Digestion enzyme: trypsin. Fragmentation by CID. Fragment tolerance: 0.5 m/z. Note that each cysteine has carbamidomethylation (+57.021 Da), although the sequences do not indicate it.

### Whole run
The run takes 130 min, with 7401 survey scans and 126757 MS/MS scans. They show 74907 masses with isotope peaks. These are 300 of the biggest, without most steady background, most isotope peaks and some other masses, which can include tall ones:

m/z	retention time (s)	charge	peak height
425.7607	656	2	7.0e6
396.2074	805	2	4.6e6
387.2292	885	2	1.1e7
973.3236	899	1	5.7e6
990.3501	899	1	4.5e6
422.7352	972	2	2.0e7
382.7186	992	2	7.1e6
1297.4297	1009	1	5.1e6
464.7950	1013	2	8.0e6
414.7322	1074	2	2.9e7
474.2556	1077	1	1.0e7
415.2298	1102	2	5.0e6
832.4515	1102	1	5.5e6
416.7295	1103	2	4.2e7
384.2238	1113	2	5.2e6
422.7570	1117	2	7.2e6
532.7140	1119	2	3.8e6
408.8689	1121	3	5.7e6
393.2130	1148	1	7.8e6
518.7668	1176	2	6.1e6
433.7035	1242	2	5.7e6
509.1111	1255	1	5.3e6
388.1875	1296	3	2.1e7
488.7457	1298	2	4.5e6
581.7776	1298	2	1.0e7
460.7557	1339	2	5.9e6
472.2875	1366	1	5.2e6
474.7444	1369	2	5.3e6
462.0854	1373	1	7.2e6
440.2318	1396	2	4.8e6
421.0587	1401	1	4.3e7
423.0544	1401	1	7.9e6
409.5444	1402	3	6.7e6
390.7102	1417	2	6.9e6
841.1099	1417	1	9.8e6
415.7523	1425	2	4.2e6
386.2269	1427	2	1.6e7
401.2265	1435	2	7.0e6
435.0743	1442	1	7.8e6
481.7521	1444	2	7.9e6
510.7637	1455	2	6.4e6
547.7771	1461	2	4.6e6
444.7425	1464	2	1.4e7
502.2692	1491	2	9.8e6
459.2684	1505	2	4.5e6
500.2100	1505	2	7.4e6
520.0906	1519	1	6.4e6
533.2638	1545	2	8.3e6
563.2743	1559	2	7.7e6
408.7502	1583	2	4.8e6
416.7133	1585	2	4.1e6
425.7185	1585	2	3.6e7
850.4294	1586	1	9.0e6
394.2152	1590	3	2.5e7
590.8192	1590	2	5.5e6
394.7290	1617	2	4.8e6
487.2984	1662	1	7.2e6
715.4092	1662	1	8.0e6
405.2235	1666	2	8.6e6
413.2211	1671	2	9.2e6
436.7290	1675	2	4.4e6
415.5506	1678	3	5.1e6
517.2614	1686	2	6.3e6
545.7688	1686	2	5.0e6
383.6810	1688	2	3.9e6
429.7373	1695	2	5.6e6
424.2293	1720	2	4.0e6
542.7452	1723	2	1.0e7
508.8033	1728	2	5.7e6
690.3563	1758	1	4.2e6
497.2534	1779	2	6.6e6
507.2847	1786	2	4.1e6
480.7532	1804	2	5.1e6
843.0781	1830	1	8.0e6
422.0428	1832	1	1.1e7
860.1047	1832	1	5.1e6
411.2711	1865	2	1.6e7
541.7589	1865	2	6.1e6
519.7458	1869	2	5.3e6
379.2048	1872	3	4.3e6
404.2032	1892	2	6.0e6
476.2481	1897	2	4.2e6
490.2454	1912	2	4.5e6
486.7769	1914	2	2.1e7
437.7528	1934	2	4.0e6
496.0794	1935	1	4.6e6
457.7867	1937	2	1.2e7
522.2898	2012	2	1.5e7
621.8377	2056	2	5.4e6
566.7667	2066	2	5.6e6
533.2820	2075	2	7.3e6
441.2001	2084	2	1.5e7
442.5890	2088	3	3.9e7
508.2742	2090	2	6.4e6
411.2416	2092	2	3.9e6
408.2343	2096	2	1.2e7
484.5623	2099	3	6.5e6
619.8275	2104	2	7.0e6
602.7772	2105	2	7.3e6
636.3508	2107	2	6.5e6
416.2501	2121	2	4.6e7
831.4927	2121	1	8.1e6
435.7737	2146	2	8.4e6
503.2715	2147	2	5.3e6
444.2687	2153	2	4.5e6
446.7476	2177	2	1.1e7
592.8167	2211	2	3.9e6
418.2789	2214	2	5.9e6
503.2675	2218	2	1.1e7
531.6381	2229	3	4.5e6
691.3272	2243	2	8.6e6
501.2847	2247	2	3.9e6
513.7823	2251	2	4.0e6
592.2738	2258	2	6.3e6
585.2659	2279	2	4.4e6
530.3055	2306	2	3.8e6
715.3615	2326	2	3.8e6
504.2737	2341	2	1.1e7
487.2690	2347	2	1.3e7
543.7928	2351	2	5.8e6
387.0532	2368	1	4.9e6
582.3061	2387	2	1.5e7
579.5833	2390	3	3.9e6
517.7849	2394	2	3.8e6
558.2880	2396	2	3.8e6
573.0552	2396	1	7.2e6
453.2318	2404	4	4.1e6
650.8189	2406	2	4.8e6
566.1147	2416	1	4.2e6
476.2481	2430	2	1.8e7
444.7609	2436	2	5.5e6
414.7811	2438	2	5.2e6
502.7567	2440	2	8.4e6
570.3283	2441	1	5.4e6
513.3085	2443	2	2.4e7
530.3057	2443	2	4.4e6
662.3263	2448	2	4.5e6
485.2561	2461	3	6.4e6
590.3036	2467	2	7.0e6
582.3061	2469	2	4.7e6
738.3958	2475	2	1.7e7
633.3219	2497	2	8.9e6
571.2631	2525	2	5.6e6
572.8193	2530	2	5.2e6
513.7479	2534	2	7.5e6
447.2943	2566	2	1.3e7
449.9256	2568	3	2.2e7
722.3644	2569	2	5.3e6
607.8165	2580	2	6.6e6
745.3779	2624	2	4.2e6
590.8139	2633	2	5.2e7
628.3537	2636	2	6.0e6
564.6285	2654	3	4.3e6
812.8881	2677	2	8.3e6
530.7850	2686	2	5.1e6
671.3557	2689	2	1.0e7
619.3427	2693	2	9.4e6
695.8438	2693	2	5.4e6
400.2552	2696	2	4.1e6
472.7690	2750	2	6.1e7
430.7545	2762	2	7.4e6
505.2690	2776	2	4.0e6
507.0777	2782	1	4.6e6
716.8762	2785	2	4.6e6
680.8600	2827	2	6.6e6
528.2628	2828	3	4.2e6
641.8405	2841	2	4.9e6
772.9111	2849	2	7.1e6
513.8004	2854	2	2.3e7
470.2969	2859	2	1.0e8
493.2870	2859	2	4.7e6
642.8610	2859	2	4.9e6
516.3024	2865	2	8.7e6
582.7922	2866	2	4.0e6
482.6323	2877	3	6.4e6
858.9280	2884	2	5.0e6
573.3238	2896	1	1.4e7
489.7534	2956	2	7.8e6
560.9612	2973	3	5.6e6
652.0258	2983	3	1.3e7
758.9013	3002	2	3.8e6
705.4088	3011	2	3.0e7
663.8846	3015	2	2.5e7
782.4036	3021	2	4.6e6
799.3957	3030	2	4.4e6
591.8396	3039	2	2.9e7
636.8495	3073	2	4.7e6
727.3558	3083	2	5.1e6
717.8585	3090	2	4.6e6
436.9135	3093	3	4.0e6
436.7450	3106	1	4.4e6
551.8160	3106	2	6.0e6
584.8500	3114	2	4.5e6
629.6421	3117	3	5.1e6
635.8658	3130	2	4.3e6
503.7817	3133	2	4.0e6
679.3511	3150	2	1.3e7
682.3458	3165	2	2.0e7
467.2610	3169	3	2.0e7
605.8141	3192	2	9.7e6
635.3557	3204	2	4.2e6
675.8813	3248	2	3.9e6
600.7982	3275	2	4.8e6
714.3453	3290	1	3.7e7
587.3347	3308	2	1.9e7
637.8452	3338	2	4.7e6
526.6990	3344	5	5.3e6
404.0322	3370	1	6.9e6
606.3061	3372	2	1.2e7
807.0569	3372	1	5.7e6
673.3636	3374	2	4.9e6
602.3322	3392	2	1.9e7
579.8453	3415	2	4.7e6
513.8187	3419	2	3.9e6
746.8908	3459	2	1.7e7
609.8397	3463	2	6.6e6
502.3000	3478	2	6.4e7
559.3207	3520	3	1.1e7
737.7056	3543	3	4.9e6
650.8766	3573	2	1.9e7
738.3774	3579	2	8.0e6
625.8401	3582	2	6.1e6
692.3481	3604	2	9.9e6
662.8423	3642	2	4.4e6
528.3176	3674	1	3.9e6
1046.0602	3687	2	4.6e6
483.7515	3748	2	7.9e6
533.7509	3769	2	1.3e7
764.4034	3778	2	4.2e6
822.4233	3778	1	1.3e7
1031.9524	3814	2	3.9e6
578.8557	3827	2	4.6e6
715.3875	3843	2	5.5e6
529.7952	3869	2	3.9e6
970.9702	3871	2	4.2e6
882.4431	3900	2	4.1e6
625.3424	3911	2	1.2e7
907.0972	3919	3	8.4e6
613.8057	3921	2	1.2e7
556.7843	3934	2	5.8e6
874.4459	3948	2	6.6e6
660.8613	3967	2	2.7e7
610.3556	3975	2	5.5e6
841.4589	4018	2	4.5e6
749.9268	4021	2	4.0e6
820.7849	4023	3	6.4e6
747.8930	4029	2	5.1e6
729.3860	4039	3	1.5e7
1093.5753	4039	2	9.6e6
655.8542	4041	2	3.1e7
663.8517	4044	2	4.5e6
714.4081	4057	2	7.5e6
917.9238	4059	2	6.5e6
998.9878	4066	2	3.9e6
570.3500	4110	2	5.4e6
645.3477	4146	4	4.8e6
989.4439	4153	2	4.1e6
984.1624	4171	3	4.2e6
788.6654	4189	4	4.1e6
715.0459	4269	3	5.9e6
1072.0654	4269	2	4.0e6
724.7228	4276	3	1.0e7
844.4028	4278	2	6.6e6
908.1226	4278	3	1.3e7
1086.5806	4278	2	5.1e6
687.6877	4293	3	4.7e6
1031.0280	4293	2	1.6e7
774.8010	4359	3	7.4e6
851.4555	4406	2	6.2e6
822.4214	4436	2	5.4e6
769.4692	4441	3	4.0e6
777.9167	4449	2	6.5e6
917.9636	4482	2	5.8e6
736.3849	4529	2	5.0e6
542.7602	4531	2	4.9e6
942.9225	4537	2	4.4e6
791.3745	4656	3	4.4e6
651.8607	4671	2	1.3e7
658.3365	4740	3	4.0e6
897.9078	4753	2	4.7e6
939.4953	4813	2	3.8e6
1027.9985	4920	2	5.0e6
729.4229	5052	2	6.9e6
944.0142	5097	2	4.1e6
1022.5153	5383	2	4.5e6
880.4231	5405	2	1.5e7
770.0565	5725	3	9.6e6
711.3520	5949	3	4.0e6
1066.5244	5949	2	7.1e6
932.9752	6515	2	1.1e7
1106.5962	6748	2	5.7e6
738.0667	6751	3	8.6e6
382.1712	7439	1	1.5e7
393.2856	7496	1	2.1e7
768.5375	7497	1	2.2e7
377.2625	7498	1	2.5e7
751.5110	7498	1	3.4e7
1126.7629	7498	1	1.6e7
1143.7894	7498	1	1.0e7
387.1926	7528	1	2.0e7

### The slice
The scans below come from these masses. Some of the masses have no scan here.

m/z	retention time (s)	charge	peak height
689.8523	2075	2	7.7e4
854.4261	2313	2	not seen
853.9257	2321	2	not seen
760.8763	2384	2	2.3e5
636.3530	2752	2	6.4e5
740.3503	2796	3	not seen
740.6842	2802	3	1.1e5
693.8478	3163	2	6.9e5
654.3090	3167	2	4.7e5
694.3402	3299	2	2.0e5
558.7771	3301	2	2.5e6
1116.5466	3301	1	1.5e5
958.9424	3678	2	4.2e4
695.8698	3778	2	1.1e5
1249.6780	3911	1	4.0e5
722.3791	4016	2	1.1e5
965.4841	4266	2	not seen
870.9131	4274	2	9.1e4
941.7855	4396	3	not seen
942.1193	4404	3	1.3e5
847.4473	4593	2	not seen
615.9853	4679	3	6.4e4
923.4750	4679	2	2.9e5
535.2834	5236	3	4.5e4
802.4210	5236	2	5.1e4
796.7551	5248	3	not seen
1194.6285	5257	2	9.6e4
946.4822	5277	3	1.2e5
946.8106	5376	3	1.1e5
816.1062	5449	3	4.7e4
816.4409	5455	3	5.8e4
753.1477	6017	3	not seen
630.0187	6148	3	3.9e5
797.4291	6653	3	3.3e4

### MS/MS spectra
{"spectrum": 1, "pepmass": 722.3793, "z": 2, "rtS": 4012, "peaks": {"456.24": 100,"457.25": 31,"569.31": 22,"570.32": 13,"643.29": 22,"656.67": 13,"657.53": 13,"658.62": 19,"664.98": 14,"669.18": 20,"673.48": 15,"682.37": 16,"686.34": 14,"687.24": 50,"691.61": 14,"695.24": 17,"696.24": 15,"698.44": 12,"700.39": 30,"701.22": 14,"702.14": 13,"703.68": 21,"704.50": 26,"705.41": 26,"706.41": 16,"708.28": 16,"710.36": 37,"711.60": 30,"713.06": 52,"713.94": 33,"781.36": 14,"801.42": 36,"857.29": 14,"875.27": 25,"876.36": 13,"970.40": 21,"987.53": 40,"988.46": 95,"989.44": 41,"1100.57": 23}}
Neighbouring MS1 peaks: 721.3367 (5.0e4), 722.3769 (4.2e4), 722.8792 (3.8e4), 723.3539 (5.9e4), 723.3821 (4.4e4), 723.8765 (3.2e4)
Peptide candidates:
* DEVIGETMIPLAR | 99%
Peak identities:
- 456.24: y4
- 569.31: y5
- 643.29: b6
- 664.98: y12(2+)
- 700.39: y6
- 701.22: y6 isotope
- 713.06: precursor-H2O(2+)
- 801.42: y7
- 857.29: b8-H2O
- 875.27: b8
- 876.36: b8 isotope
- 970.40: b9-H2O
- 987.53: y9
- 988.46: b9
- 989.44: b9 isotope
- 1100.57: y10

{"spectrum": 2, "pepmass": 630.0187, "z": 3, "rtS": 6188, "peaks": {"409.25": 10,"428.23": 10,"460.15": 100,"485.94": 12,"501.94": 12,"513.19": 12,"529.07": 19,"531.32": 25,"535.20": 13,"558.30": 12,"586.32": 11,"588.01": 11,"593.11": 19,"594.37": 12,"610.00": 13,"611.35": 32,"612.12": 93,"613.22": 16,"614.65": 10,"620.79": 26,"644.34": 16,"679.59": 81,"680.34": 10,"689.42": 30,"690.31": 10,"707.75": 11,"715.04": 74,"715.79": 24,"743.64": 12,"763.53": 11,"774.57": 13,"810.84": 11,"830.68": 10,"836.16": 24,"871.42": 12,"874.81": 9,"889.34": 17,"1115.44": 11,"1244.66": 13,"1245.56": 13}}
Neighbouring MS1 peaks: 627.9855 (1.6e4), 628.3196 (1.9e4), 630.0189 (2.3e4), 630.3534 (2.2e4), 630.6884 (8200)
Peptide candidates:
* VLEYLAAELLELAGNAAK | 45%
* VLEYLAAEILELAGNAAK | 45%
The I/L forms fit the peaks equally well.
Peak identities (best match):
- 460.15: y5
- 501.94: b9(2+)
- 513.19: y6-H2O
- 531.32: y6
- 558.30: b10(2+)
- 644.34: y7
- 679.59: b12(2+)
- 689.42: b6
- 690.31: b6 isotope
- 715.04: b13(2+)
- 743.64: b14(2+)
- 836.16: b16(2+)
- 871.42: b17(2+) or b8-H2O
- 889.34: b8
- 1115.44: b10
- 1244.66: b11

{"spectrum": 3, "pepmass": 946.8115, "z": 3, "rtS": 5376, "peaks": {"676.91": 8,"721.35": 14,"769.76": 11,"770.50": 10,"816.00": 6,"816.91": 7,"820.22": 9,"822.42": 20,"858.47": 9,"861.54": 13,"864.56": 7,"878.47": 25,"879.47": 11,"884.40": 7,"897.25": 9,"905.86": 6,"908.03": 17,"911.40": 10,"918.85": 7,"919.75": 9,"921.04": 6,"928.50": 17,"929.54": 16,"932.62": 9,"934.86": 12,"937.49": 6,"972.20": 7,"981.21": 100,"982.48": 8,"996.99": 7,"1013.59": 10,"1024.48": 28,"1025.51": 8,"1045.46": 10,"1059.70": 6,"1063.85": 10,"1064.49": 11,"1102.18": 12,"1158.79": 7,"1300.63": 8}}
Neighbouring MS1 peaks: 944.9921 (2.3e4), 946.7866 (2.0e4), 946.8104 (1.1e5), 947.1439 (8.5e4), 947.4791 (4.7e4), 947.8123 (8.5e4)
Peptide candidates:
* IFYVLNQPPEVWN(+0.98)GGVGFVSQDMIK | 85%
Peak identities:
- 676.91: y13(2+)
- 721.35: y6
- 769.76: y14(2+)
- 820.22: y7
- 858.47: b15(2+)
- 878.47: b7
- 879.47: b7 isotope
- 884.40: y16(2+)
- 908.03: b16(2+)
- 932.62: y17(2+)
- 972.20: y18-H2O(2+)
- 981.21: y18(2+)
- 1024.48: y9
- 1025.51: y9 isotope
- 1045.46: y19(2+)
- 1059.70: b19(2+)
- 1102.18: y20(2+)
- 1300.63: b11

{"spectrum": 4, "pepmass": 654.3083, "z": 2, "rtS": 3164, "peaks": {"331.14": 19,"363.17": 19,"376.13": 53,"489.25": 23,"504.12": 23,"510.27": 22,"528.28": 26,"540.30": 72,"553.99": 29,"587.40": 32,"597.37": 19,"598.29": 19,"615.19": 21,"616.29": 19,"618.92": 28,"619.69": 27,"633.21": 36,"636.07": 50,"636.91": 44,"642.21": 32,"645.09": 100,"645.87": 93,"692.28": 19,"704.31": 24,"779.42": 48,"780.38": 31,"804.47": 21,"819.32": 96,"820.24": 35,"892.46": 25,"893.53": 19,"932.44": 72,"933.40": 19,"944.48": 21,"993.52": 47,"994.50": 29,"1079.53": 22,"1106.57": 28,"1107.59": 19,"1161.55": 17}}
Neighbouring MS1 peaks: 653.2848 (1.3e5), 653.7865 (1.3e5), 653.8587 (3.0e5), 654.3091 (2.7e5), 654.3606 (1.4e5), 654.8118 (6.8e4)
Peptide candidates:
* DLFLDAENDQK | 99%
Peak identities:
- 376.13: b3
- 489.25: b4
- 504.12: y4
- 540.30: y9(2+)
- 615.19: y5-H2O
- 633.21: y5
- 645.09: precursor-H2O(2+)
- 704.31: y6
- 804.47: b7
- 819.32: y7
- 820.24: y7 isotope
- 932.44: y8
- 933.40: y8 isotope
- 1079.53: y9
- 1161.55: b10

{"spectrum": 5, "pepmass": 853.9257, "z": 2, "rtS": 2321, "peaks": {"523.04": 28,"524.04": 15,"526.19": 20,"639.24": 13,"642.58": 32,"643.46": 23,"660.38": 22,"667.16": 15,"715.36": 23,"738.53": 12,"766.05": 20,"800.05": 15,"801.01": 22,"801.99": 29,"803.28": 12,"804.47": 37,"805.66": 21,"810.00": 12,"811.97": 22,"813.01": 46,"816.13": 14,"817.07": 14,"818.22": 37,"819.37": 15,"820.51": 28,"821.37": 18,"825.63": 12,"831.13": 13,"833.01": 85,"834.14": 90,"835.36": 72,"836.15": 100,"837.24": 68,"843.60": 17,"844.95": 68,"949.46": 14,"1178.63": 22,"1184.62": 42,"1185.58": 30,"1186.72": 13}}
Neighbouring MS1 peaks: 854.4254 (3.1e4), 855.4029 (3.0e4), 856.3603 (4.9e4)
Peptide candidates:
* EVNSVNDNPVIDVHR | 90%
Peak identities:
- 526.19: y4
- 639.24: y5
- 738.53: y6
- 844.95: precursor-H2O(2+)
- 949.46: y8
- 1178.63: y10

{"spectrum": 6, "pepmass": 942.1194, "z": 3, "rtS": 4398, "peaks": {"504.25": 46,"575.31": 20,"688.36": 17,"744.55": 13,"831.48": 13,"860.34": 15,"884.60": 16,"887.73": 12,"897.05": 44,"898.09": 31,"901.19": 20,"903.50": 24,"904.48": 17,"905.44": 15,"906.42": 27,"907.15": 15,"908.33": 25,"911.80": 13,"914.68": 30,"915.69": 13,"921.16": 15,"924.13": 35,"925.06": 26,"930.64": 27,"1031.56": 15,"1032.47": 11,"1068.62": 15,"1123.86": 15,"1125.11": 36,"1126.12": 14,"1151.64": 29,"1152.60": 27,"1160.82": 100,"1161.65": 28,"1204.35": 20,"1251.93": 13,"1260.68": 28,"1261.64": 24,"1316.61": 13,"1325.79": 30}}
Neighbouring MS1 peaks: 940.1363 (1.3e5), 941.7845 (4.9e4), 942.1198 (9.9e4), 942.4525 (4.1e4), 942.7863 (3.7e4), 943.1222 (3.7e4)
Peptide candidates:
* RADSVTCETSEEVTNLQSQLASLER with an M+1 precursor | 90%
Peak identities:
- 504.25: y4
- 575.31: y5
- 688.36: y6
- 831.48: b15-H2O(2+)
- 897.05: b16(2+)
- 903.50: y8
- 904.48: y8 isotope
- 1031.56: y9
- 1032.47: y9 isotope
- 1068.62: b19(2+)
- 1125.11: b20(2+)
- 1151.64: b21-H2O(2+)
- 1160.82: b21(2+)
- 1204.35: b22(2+)
- 1260.68: b23(2+)
- 1316.61: b24-NH3(2+) or b24-H2O(2+)

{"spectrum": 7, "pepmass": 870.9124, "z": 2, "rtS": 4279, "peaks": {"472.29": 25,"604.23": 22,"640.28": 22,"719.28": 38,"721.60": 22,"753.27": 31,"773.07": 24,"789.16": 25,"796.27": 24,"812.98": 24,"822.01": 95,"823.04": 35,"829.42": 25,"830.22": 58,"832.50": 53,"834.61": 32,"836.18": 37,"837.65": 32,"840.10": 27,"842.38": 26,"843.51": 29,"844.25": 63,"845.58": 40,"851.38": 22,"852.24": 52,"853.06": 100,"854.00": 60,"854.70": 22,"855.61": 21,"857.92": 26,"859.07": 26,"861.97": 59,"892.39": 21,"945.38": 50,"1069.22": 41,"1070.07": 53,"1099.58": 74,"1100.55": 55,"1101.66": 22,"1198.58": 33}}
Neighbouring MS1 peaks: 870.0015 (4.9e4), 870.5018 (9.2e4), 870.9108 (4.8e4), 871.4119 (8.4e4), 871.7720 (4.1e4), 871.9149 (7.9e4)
Peptide candidates:
* DGTFNNFLLDDNVTR | 90%
Peak identities:
- 472.29: y4-NH3
- 604.23: y5
- 719.28: y6
- 796.27: b7
- 832.50: y7
- 861.97: precursor-H2O(2+)
- 892.39: b8-NH3
- 945.38: y8

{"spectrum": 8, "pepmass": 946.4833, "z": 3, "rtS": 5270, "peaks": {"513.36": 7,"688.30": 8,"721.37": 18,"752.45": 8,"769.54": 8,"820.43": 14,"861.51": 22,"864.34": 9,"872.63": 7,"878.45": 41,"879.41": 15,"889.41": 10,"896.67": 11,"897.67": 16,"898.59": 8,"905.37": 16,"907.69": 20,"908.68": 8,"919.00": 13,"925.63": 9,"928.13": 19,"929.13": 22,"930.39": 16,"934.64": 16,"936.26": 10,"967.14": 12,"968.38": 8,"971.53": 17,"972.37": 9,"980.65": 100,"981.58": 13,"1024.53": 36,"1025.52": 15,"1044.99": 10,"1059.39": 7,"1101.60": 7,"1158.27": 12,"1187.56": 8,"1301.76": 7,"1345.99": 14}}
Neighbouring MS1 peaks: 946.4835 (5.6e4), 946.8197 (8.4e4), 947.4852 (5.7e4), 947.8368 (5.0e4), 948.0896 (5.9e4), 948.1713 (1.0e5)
Against scan 3, the neutral mass is about 0.98 Da lighter. Shared peaks include that scan's b7, b16(2+), b19(2+), y6, y7, y9, y14(2+) and y19(2+).
Peptide candidates:
* IFYVLNQPPEVWNGGVGFVSQDMIK | 90%
Peak identities:
- 721.37: y6
- 769.54: y14(2+)
- 820.43: y7
- 861.51: b7-NH3
- 878.45: b7
- 879.41: b7 isotope
- 907.69: b16(2+)
- 936.26: b17(2+)
- 971.53: y18-H2O(2+)
- 980.65: y18(2+)
- 1024.53: y9
- 1025.52: y9 isotope
- 1044.99: y19(2+)
- 1059.39: b19(2+)
- 1101.60: y20(2+)
- 1158.27: y21(2+)

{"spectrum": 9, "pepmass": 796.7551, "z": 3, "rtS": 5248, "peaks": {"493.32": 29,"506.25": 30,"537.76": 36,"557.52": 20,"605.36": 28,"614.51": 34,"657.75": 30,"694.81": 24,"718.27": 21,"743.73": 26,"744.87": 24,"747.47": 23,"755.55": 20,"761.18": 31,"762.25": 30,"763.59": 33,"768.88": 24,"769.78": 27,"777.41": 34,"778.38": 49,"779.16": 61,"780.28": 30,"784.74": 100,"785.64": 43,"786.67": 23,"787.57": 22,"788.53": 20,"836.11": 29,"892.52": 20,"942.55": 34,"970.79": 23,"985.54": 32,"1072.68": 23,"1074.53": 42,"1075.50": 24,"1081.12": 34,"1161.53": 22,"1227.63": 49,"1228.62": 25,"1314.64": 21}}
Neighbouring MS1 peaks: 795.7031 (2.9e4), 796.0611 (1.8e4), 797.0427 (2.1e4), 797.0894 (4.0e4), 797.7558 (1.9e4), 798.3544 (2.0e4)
Peptide candidates:
* NLSLEDSELLLSPISSALGSGSAK | 90%
Peak identities:
- 506.25: y6
- 537.76: y12(2+)
- 657.75: b12(2+)
- 694.81: y15(2+)
- 777.41: y9
- 970.79: b19(2+)
- 1074.53: y12
- 1075.50: y12 isotope
- 1081.12: y22(2+)
- 1161.53: y13
- 1227.63: b11
- 1228.62: b11 isotope
- 1314.64: b12

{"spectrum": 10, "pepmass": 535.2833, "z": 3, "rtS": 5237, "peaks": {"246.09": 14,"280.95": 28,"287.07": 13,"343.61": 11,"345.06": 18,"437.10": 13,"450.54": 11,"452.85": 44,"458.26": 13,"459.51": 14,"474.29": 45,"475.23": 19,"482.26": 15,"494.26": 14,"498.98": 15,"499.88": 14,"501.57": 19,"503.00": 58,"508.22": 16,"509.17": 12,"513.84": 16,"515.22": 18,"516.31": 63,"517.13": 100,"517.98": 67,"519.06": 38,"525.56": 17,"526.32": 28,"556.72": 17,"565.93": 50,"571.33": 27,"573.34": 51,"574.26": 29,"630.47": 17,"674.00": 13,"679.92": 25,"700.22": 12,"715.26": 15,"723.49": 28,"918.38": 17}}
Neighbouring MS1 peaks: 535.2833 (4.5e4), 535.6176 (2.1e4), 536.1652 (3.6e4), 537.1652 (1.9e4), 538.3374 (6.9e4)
Peptide candidates:
* GTVEALESMLVEVAR | 99%
Peak identities:
- 246.09: y2
- 452.85: y8(2+)
- 458.26: b5
- 474.29: y4
- 475.23: y4 isotope
- 516.31: b10(2+)
- 517.13: y9(2+)
- 565.93: b11(2+)
- 571.33: b6
- 573.34: y5
- 630.47: b12(2+)
- 674.00: y12(2+)
- 679.92: b13(2+)
- 700.22: b7
- 723.49: y13(2+)
- 918.38: b9

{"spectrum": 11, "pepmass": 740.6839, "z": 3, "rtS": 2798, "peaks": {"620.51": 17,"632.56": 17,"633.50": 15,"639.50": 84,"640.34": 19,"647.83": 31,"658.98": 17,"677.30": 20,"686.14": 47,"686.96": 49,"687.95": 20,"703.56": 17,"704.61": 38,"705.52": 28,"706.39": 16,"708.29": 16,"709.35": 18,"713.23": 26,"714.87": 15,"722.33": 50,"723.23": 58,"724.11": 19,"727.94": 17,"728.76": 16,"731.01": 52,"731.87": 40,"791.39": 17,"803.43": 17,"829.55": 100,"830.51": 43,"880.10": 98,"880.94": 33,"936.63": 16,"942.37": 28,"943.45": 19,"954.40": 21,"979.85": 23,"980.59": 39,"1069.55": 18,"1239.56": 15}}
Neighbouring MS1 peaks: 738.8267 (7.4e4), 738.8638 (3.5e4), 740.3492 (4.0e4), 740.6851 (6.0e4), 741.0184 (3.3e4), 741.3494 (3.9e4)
Peptide candidates:
* YPSITPAPDAHDYSTSNLNR with an M+1 precursor | 99%
Peak identities:
- 639.50: y11(2+)
- 686.14: y19(3+)
- 704.61: y6
- 714.87: b13(2+)
- 791.39: y7
- 829.55: y15(2+)
- 880.10: y16(2+)
- 936.63: y17(2+)
- 942.37: b9
- 943.45: b9 isotope
- 954.40: y8
- 979.85: y18(2+)
- 1069.55: y9

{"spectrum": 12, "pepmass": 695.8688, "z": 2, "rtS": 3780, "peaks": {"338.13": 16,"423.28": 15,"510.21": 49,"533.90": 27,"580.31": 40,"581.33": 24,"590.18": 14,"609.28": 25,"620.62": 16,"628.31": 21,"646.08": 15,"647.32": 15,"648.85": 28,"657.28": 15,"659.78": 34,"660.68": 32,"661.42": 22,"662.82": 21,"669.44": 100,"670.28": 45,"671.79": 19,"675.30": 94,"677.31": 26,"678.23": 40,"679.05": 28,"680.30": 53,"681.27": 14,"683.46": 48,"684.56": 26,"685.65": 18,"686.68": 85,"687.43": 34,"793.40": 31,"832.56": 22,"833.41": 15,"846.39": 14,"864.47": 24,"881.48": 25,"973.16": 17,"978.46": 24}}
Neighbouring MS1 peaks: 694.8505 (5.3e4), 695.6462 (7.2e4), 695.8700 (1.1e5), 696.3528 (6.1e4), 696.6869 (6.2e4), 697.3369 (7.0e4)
Peptide candidates:
* EGLINAIAVGDYR | 99%
Peak identities:
- 338.13: y2
- 510.21: y4
- 580.31: b6-H2O
- 609.28: y5
- 680.30: y6
- 681.27: y6 isotope
- 686.68: precursor-H2O(2+)
- 793.40: y7
- 846.39: y8-H2O
- 864.47: y8
- 881.48: b9
- 978.46: y9

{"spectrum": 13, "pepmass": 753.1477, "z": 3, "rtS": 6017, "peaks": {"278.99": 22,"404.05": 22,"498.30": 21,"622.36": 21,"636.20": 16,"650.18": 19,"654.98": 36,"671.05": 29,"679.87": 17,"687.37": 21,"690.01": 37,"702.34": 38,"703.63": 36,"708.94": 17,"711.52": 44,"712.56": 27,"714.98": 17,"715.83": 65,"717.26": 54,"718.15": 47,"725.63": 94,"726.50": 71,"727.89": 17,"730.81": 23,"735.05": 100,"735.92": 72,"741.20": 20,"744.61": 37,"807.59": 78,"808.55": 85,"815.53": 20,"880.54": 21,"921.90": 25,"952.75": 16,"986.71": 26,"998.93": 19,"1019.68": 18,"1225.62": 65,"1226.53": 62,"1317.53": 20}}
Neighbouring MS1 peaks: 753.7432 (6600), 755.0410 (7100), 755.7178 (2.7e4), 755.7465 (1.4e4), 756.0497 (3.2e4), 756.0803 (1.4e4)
Peptide candidates: unassigned

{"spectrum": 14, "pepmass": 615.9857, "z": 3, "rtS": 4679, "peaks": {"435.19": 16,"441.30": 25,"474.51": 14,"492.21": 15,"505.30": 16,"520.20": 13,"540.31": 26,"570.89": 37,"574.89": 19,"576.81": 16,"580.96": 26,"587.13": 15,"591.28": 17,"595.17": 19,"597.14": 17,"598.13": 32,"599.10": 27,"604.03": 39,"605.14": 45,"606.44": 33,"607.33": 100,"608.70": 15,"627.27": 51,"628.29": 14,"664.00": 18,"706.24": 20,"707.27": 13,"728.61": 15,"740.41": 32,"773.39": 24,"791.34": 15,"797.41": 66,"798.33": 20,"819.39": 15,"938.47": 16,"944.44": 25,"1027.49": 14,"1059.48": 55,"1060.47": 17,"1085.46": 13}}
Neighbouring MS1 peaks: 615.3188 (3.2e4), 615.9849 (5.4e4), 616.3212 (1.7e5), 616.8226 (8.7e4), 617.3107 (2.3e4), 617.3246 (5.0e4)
Peptide candidates:
* ILLLDEATSALDAESER | 90%
Peak identities:
- 435.19: b8(2+) or b4-H2O
- 505.30: b10-H2O(2+)
- 520.20: y4
- 570.89: b11(2+)
- 591.28: y5
- 664.00: b13(2+)
- 706.24: y6
- 728.61: b14(2+)
- 819.39: y7
- 938.47: b9-H2O
- 1027.49: b10

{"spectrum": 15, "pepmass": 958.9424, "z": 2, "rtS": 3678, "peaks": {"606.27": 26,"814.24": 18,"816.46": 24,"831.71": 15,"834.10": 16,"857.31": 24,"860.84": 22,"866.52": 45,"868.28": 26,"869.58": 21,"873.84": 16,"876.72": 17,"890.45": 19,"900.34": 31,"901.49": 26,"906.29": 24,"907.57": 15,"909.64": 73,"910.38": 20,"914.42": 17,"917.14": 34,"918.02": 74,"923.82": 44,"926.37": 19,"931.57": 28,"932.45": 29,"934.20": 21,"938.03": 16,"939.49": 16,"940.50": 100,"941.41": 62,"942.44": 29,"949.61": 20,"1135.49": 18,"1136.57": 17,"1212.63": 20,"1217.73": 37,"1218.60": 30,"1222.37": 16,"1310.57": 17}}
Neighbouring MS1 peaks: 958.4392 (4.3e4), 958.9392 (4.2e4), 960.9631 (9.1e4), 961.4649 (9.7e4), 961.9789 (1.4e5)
Peptide candidates:
* LAFCSDSPVAYVTEDNK with an M+1 precursor | 85%
Peak identities:
- 606.27: y5
- 866.52: y15(2+)
- 868.28: y7
- 939.49: y8
- 949.61: precursor-H2O(2+)
- 1135.49: y10
- 1222.37: y11
- 1310.57: b12

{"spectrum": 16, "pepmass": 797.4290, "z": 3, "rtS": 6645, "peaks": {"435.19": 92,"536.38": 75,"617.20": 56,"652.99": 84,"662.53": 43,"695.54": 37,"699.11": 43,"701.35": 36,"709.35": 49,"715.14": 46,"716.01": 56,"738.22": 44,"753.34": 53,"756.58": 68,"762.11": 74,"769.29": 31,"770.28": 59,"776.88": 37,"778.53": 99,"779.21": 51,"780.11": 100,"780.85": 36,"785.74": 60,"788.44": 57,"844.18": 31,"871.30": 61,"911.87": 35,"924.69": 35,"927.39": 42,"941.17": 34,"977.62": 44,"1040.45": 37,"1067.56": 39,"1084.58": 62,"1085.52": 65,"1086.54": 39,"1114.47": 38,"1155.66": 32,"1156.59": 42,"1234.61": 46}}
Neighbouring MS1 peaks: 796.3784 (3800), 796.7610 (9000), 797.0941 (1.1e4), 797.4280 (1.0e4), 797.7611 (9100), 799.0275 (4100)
Peptide candidates:
* MTILQAISLLAPVMGAEITCQK with an M+2 precursor | 90%
Peak identities:
- 435.19: y3
- 536.38: y4
- 652.99: y12(2+)
- 709.35: y13(2+)
- 778.53: y6
- 927.39: b18(2+)
- 977.62: b19(2+)
- 1084.58: b10
- 1155.66: b11

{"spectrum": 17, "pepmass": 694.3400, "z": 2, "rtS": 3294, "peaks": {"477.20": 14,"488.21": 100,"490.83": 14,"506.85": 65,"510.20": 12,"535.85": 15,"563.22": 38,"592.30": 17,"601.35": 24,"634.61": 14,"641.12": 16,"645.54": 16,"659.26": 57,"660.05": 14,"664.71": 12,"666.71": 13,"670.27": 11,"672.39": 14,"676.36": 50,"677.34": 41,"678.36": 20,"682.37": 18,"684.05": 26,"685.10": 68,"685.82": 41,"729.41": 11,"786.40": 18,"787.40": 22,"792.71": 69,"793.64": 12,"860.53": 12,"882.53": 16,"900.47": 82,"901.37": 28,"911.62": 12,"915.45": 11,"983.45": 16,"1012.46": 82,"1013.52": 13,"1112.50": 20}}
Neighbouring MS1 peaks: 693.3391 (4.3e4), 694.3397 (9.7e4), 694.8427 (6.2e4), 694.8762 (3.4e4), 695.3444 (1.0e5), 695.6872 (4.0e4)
Peptide candidates:
* FDLPEGGAIPN(+0.98)EK | 98%
Peak identities:
- 488.21: y4
- 506.85: y10(2+)
- 563.22: y11(2+)
- 601.35: y5
- 659.26: b6
- 672.39: y6
- 685.10: precursor-H2O(2+)
- 729.41: y7
- 786.40: y8
- 787.40: b8
- 900.47: b9
- 901.37: b9 isotope
- 915.45: y9
- 1012.46: y10
- 1013.52: y10 isotope
- 1112.50: b11

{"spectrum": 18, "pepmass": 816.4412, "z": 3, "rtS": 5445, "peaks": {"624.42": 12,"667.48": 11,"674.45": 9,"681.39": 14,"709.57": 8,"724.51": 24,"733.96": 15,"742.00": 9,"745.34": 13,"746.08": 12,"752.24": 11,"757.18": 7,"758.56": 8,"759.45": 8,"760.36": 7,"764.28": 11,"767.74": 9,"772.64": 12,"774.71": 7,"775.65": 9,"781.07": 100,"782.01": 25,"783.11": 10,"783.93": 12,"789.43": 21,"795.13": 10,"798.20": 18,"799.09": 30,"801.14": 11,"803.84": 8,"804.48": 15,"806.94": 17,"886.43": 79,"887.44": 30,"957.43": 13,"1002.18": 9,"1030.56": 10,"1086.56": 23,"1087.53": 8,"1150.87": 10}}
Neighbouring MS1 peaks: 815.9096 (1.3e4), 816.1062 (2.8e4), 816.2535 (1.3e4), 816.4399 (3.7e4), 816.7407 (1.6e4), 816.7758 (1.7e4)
Peptide candidates:
* AQETLHLLLDLLEAPDPSTLEK with an M+1 precursor | 90%
Peak identities:
- 624.42: b11(2+)
- 674.45: y6
- 681.39: b12(2+)
- 745.34: b13(2+)
- 781.07: b14(2+)
- 789.43: y7
- 886.43: y8
- 887.44: y8 isotope
- 957.43: y9
- 1086.56: y10
- 1087.53: y10 isotope
- 1150.87: b21(2+)

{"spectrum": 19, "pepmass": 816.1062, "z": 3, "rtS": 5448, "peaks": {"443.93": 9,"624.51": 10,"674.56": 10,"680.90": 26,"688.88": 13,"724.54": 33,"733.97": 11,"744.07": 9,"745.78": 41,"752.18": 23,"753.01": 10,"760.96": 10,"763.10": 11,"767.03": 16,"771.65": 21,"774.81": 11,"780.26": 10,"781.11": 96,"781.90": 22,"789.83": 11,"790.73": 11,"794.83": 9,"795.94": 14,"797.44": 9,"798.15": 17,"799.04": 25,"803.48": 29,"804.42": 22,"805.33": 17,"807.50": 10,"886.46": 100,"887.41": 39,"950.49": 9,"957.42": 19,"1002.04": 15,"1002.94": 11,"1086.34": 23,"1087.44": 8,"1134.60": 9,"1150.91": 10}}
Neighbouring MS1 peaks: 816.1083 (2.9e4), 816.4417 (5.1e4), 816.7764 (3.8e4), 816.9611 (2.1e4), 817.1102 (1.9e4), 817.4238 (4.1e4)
Peptide candidates:
* AQETLHLLLDLLEAPDPSTLEK | 90%
Peak identities:
- 443.93: y8(2+)
- 624.51: b11(2+)
- 674.56: y6
- 680.90: b12(2+)
- 745.78: b13(2+)
- 781.11: b14(2+)
- 886.46: y8
- 887.41: y8 isotope
- 957.42: y9
- 1086.34: y10 or b20(2+)
- 1134.60: b10
- 1150.91: b21(2+)

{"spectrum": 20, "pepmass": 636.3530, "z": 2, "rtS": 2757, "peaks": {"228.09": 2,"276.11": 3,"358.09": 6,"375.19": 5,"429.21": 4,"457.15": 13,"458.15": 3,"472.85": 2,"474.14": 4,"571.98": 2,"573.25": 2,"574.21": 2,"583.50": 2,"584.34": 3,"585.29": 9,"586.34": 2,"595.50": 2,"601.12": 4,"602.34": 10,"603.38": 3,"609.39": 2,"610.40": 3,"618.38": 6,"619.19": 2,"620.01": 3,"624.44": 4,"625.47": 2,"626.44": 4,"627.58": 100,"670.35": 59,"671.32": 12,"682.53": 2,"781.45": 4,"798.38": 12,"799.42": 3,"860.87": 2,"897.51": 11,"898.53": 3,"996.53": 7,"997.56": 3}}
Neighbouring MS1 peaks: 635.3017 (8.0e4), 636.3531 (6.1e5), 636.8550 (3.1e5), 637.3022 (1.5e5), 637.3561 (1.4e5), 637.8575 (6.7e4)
Peptide candidates:
* QFVVQPPTVEK | 99%
Peak identities:
- 457.15: b4-NH3
- 474.14: b4
- 584.34: b5-H2O
- 585.29: b5-NH3
- 586.34: b5-NH3 isotope
- 602.34: b5
- 603.38: b5 isotope
- 627.58: precursor-H2O(2+)
- 670.35: y6
- 671.32: y6 isotope
- 781.45: y7-NH3
- 798.38: y7
- 799.42: y7 isotope
- 897.51: y8
- 898.53: y8 isotope

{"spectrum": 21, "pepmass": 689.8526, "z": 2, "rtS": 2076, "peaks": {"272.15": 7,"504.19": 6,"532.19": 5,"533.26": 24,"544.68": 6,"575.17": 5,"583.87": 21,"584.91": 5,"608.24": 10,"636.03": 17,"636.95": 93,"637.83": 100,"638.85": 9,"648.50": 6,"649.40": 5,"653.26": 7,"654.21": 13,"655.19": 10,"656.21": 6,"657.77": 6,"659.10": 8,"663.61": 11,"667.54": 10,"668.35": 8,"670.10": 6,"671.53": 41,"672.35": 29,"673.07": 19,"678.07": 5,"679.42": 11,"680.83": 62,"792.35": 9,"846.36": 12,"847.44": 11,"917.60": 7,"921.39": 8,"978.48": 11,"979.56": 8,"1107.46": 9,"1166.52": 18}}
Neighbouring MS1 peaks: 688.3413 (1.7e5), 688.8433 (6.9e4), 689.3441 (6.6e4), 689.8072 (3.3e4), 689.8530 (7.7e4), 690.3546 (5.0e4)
Peptide candidates:
* IVSGTEVCTTVGR | 90%
Peak identities:
- 272.15: a3
- 533.26: y5
- 583.87: y11(2+)
- 680.83: precursor-H2O(2+)
- 792.35: y7
- 846.36: b8
- 921.39: y8
- 1166.52: y11

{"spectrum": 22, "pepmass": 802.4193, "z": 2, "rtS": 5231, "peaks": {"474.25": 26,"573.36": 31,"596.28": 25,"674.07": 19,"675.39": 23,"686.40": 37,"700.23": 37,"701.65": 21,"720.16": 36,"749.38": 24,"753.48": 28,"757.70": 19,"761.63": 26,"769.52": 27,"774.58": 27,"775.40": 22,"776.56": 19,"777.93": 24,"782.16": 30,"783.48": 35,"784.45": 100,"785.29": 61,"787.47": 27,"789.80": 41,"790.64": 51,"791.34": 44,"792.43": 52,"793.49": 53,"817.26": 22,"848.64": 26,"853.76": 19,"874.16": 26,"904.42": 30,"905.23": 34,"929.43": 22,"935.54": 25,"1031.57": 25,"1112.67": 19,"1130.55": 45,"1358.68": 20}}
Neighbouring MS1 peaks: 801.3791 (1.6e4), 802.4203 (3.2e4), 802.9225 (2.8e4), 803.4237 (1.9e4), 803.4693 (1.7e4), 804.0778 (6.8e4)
Same neutral mass as scan 10, in a different charge state and at about the same time. The peaks in common include scan 10's b7, y4, y5 and y12(2+).
Peptide candidates:
* GTVEALESMLVEVAR | 99%
Peak identities:
- 474.25: y4
- 573.36: y5
- 674.07: y12(2+)
- 686.40: y6
- 700.23: b7
- 787.47: b8
- 793.49: precursor-H2O(2+)
- 904.42: y8
- 1031.57: b10
- 1130.55: b11
- 1358.68: b13

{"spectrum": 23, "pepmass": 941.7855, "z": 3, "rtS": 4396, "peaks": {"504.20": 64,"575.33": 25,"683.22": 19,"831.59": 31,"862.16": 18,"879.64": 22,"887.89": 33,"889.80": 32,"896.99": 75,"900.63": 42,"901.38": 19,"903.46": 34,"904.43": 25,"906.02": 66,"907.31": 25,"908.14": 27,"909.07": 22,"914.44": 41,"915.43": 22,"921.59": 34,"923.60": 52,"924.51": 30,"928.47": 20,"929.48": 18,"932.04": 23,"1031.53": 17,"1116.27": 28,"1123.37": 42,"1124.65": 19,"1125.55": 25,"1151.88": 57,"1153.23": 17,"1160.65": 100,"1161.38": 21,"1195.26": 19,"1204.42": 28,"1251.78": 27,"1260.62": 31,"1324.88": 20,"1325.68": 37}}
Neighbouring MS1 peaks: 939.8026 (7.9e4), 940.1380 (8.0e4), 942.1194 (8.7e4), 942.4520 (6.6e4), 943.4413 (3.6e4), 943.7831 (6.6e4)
Peptide candidates:
* RADSVTCETSEEVTNLQSQLASLER | 90%
Peak identities:
- 504.20: y4
- 575.33: y5
- 683.22: b12(2+)
- 887.89: b16-H2O(2+)
- 896.99: b16(2+)
- 903.46: y8
- 904.43: y8 isotope
- 1031.53: y9
- 1116.27: b20-H2O(2+)
- 1160.65: b21(2+)
- 1195.26: b22-H2O(2+)
- 1204.42: b22(2+)
- 1251.78: b23-H2O(2+)
- 1260.62: b23(2+)

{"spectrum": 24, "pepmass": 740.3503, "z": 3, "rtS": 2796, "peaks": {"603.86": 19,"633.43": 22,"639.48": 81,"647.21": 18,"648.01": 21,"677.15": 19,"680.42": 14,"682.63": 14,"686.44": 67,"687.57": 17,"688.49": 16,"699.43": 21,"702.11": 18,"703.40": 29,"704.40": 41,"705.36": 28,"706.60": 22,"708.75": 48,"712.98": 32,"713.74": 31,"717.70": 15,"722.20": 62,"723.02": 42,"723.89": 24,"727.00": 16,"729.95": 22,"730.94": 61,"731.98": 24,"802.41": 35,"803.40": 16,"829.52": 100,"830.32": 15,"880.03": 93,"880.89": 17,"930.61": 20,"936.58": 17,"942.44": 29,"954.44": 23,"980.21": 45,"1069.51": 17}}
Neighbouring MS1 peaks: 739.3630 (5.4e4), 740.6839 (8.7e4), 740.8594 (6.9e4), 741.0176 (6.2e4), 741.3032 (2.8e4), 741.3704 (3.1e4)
Peptide candidates:
* YPSITPAPDAHDYSTSNLNR | 99%
Peak identities:
- 603.86: y10(2+)
- 633.43: b12(2+)
- 639.48: y11(2+)
- 704.40: y6
- 829.52: y15(2+)
- 880.03: y16(2+)
- 936.58: y17(2+)
- 942.44: b9
- 954.44: y8
- 980.21: y18(2+)
- 1069.51: y9

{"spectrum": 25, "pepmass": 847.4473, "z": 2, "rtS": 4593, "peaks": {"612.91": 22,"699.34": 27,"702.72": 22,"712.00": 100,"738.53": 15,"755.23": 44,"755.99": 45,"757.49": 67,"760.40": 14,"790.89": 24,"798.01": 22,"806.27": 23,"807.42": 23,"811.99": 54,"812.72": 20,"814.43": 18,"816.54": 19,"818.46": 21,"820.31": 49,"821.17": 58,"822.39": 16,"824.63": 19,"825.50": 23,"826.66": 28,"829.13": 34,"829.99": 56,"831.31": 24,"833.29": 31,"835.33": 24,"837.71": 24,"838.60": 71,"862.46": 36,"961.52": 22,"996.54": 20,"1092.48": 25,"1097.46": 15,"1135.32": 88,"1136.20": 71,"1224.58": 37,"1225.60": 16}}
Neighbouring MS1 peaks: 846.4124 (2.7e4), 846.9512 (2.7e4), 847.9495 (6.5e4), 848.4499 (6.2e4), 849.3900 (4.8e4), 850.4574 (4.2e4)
Peptide candidates:
* (+42.01)-AASPTPGGGLGAILAAGDR | 90%
Peak identities:
- 612.91: y14(2+)
- 712.00: y16(2+)
- 738.53: b9
- 790.89: y18(2+)
- 825.50: y9-H2O
- 838.60: precursor-H2O(2+)
- 961.52: b12-H2O
- 996.54: y11-NH3
- 1092.48: b13
- 1224.58: y14
- 1225.60: y14 isotope

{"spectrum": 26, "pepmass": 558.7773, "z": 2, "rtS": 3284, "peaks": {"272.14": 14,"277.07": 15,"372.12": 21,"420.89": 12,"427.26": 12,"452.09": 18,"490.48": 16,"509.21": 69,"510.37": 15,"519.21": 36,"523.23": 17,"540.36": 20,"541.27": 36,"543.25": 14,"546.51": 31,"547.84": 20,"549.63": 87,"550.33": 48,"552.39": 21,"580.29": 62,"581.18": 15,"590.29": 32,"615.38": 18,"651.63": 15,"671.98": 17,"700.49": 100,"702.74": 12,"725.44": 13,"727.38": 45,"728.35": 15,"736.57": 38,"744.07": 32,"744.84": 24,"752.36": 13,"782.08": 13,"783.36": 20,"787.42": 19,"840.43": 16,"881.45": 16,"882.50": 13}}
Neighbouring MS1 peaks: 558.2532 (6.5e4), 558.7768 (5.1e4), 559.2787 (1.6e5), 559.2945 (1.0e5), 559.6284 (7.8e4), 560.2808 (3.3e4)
Peptide candidates:
* EFLFAGNYR | 95%
Peak identities:
- 277.07: b2
- 372.12: b3-H2O
- 420.89: y7(2+)
- 452.09: y3
- 509.21: y4
- 510.37: y4 isotope
- 519.21: b4-H2O
- 549.63: precursor-H2O(2+)
- 580.29: y5
- 581.18: y5 isotope
- 590.29: b5-H2O
- 727.38: y6
- 728.35: y6 isotope
- 840.43: y7

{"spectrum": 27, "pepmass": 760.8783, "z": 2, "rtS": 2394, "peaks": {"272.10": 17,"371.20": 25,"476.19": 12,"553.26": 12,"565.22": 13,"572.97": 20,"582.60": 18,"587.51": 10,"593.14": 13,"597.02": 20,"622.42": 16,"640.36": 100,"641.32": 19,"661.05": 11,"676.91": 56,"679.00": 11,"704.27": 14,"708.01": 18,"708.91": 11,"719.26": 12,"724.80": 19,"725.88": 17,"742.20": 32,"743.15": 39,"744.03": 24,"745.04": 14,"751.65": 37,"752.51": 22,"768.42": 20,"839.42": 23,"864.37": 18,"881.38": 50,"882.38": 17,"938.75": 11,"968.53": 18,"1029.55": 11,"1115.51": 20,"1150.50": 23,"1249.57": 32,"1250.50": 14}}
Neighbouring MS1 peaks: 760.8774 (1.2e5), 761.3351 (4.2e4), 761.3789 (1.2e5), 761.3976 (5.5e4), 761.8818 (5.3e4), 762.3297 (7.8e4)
Peptide candidates:
* YNQFEAQPATVPR | 99%
Peak identities:
- 272.10: y2
- 371.20: y3
- 553.26: b4
- 622.42: y11(2+) or y6-H2O
- 640.36: y6
- 641.32: y6 isotope
- 751.65: precursor-H2O(2+)
- 768.42: y7
- 839.42: y8
- 864.37: b7-NH3
- 881.38: b7
- 882.38: b7 isotope
- 968.53: y9
- 1115.51: y10
- 1150.50: b10
- 1249.57: b11
- 1250.50: b11 isotope

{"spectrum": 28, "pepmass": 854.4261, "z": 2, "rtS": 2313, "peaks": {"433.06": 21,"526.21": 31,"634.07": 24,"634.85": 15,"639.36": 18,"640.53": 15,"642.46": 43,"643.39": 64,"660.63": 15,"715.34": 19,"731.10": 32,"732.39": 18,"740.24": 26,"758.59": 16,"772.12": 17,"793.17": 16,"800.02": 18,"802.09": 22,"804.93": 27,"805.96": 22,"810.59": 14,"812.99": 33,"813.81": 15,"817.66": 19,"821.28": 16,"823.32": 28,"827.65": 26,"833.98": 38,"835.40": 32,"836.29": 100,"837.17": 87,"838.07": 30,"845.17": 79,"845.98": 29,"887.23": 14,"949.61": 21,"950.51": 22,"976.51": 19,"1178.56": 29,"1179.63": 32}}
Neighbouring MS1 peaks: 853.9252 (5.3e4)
Peptide candidates:
* EVNSVNDNPVIDVHR with an M+1 precursor | 99%
Peak identities:
- 526.21: y4
- 639.36: y5
- 643.39: b6
- 740.24: b7-H2O or y13(2+)
- 835.40: y7
- 845.17: precursor-H2O(2+)
- 949.61: y8
- 1178.56: y10

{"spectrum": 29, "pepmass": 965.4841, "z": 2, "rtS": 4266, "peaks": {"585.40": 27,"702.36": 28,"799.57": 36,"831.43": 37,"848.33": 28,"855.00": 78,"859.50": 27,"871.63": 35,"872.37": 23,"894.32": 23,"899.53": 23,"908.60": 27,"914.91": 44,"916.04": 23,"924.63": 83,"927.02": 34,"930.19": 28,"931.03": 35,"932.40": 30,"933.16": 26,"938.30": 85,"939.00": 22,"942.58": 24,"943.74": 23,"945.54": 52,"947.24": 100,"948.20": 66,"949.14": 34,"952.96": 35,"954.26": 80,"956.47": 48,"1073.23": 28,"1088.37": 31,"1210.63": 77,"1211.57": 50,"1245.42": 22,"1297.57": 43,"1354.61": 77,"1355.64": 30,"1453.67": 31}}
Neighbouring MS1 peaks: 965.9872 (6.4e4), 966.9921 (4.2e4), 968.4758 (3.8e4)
Peptide candidates:
* FSEIVGSPYYMAPEVLK | 90%
Peak identities:
- 585.40: y5
- 702.36: b7-H2O
- 848.33: y15(2+)
- 932.40: y8-H2O
- 956.47: precursor-H2O(2+)
- 1210.63: y10
- 1211.57: y10 isotope
- 1297.57: y11
- 1354.61: y12
- 1355.64: y12 isotope
- 1453.67: y13

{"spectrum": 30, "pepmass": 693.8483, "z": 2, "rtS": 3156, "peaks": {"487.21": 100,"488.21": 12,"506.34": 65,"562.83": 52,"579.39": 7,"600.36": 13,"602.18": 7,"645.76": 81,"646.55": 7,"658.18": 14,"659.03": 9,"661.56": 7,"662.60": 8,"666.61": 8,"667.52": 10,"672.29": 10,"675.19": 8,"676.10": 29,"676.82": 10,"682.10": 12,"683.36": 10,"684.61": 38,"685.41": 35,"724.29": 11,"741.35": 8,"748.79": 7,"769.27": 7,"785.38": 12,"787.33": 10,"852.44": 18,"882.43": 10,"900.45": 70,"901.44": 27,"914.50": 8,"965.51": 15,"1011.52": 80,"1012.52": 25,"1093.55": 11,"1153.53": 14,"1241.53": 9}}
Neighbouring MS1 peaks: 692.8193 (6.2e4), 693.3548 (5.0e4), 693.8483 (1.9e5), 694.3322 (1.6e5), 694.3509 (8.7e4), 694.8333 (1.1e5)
Relative to scan 17, this peptide measures about 0.98 Da lighter. Shared peaks include scan 17's b8, b9 and y11(2+).
Peptide candidates:
* FDLPEGGAIPNEK | 99%
Peak identities:
- 487.21: y4
- 488.21: y4 isotope
- 506.34: y10(2+)
- 562.83: y11(2+)
- 600.36: y5
- 602.18: b5
- 684.61: precursor-H2O(2+)
- 769.27: b8-H2O
- 785.38: y8
- 787.33: b8
- 882.43: b9-H2O
- 900.45: b9
- 901.44: b9 isotope
- 914.50: y9
- 1011.52: y10
- 1012.52: y10 isotope
- 1093.55: b11-H2O

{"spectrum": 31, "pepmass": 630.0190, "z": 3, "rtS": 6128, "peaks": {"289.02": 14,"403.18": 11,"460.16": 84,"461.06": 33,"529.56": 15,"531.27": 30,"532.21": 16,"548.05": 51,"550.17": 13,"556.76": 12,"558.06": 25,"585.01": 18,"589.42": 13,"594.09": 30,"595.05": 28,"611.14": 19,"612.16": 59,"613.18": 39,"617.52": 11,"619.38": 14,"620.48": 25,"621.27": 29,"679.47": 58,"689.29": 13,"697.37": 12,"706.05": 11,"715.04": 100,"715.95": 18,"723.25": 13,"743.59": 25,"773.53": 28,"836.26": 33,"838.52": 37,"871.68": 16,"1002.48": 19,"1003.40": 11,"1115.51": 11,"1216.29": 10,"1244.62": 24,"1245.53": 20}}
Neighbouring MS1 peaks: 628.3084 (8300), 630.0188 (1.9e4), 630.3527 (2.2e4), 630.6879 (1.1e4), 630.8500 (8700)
Peptide candidates:
* VLEYLAAELLELAGNAAK | 50%
* VLEYLAAEILELAGNAAK | 50%
The I/L forms fit the peaks equally well.
Peak identities (best match):
- 289.02: y3
- 403.18: y4
- 460.16: y5
- 461.06: y5 isotope
- 531.27: y6
- 679.47: b12(2+)
- 689.29: b6
- 706.05: b13-H2O(2+)
- 715.04: b13(2+)
- 743.59: b14(2+)
- 836.26: b16(2+)
- 838.52: y16(2+)
- 871.68: b17(2+)
- 1002.48: b9
- 1003.40: b9 isotope
- 1115.51: b10
- 1244.62: b11
- 1245.53: b11 isotope

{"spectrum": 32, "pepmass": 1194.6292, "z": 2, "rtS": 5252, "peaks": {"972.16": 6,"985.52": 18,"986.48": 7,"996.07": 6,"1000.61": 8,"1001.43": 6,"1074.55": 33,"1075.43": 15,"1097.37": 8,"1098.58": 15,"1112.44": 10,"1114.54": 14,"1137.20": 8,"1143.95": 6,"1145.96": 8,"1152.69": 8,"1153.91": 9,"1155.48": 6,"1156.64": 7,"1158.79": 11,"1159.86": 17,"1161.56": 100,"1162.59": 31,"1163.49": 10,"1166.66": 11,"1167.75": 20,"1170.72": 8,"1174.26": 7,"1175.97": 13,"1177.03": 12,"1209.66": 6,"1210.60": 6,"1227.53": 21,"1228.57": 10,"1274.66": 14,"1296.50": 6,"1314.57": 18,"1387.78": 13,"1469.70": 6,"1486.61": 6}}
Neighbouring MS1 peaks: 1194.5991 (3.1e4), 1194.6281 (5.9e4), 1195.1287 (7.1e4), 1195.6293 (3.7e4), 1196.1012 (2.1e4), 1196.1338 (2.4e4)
The same neutral mass as scan 9, in a different charge state and at about the same time. Shared peaks include that scan's b11, b12, y12 and y13.
Peptide candidates:
* NLSLEDSELLLSPISSALGSGSAK | 60%
Peak identities:
- 1001.43: b9
- 1074.55: y12
- 1075.43: y12 isotope
- 1114.54: b10
- 1161.56: y13
- 1162.59: y13 isotope
- 1209.66: b11-H2O
- 1227.53: b11
- 1228.57: b11 isotope
- 1274.66: y14
- 1314.57: b12
- 1387.78: y15

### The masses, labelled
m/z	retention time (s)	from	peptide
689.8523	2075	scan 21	IVSGTEVCTTVGR
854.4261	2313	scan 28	EVNSVNDNPVIDVHR with an M+1 precursor
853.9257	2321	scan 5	EVNSVNDNPVIDVHR
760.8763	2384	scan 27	YNQFEAQPATVPR
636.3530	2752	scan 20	QFVVQPPTVEK
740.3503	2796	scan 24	YPSITPAPDAHDYSTSNLNR
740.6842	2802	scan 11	YPSITPAPDAHDYSTSNLNR with an M+1 precursor
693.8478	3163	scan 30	FDLPEGGAIPNEK
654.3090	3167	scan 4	DLFLDAENDQK
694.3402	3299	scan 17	FDLPEGGAIPN(+0.98)EK
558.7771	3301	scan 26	EFLFAGNYR
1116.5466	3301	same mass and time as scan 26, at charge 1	EFLFAGNYR
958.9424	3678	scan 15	LAFCSDSPVAYVTEDNK with an M+1 precursor
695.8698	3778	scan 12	EGLINAIAVGDYR
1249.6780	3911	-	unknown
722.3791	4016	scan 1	DEVIGETMIPLAR
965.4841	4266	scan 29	FSEIVGSPYYMAPEVLK
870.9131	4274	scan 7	DGTFNNFLLDDNVTR
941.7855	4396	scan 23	RADSVTCETSEEVTNLQSQLASLER
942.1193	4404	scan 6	RADSVTCETSEEVTNLQSQLASLER with an M+1 precursor
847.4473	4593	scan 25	(+42.01)-AASPTPGGGLGAILAAGDR
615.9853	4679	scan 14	ILLLDEATSALDAESER
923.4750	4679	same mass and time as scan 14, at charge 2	ILLLDEATSALDAESER
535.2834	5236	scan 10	GTVEALESMLVEVAR
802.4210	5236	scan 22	GTVEALESMLVEVAR
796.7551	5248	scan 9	NLSLEDSELLLSPISSALGSGSAK
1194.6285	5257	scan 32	NLSLEDSELLLSPISSALGSGSAK (uncertain)
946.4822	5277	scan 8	IFYVLNQPPEVWNGGVGFVSQDMIK
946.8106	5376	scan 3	IFYVLNQPPEVWN(+0.98)GGVGFVSQDMIK
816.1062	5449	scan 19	AQETLHLLLDLLEAPDPSTLEK
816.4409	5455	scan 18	AQETLHLLLDLLEAPDPSTLEK with an M+1 precursor
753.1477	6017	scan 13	unknown
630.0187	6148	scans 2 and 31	VLEYLAAELLELAGNAAK (I or L uncertain)
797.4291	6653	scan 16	MTILQAISLLAPVMGAEITCQK with an M+2 precursor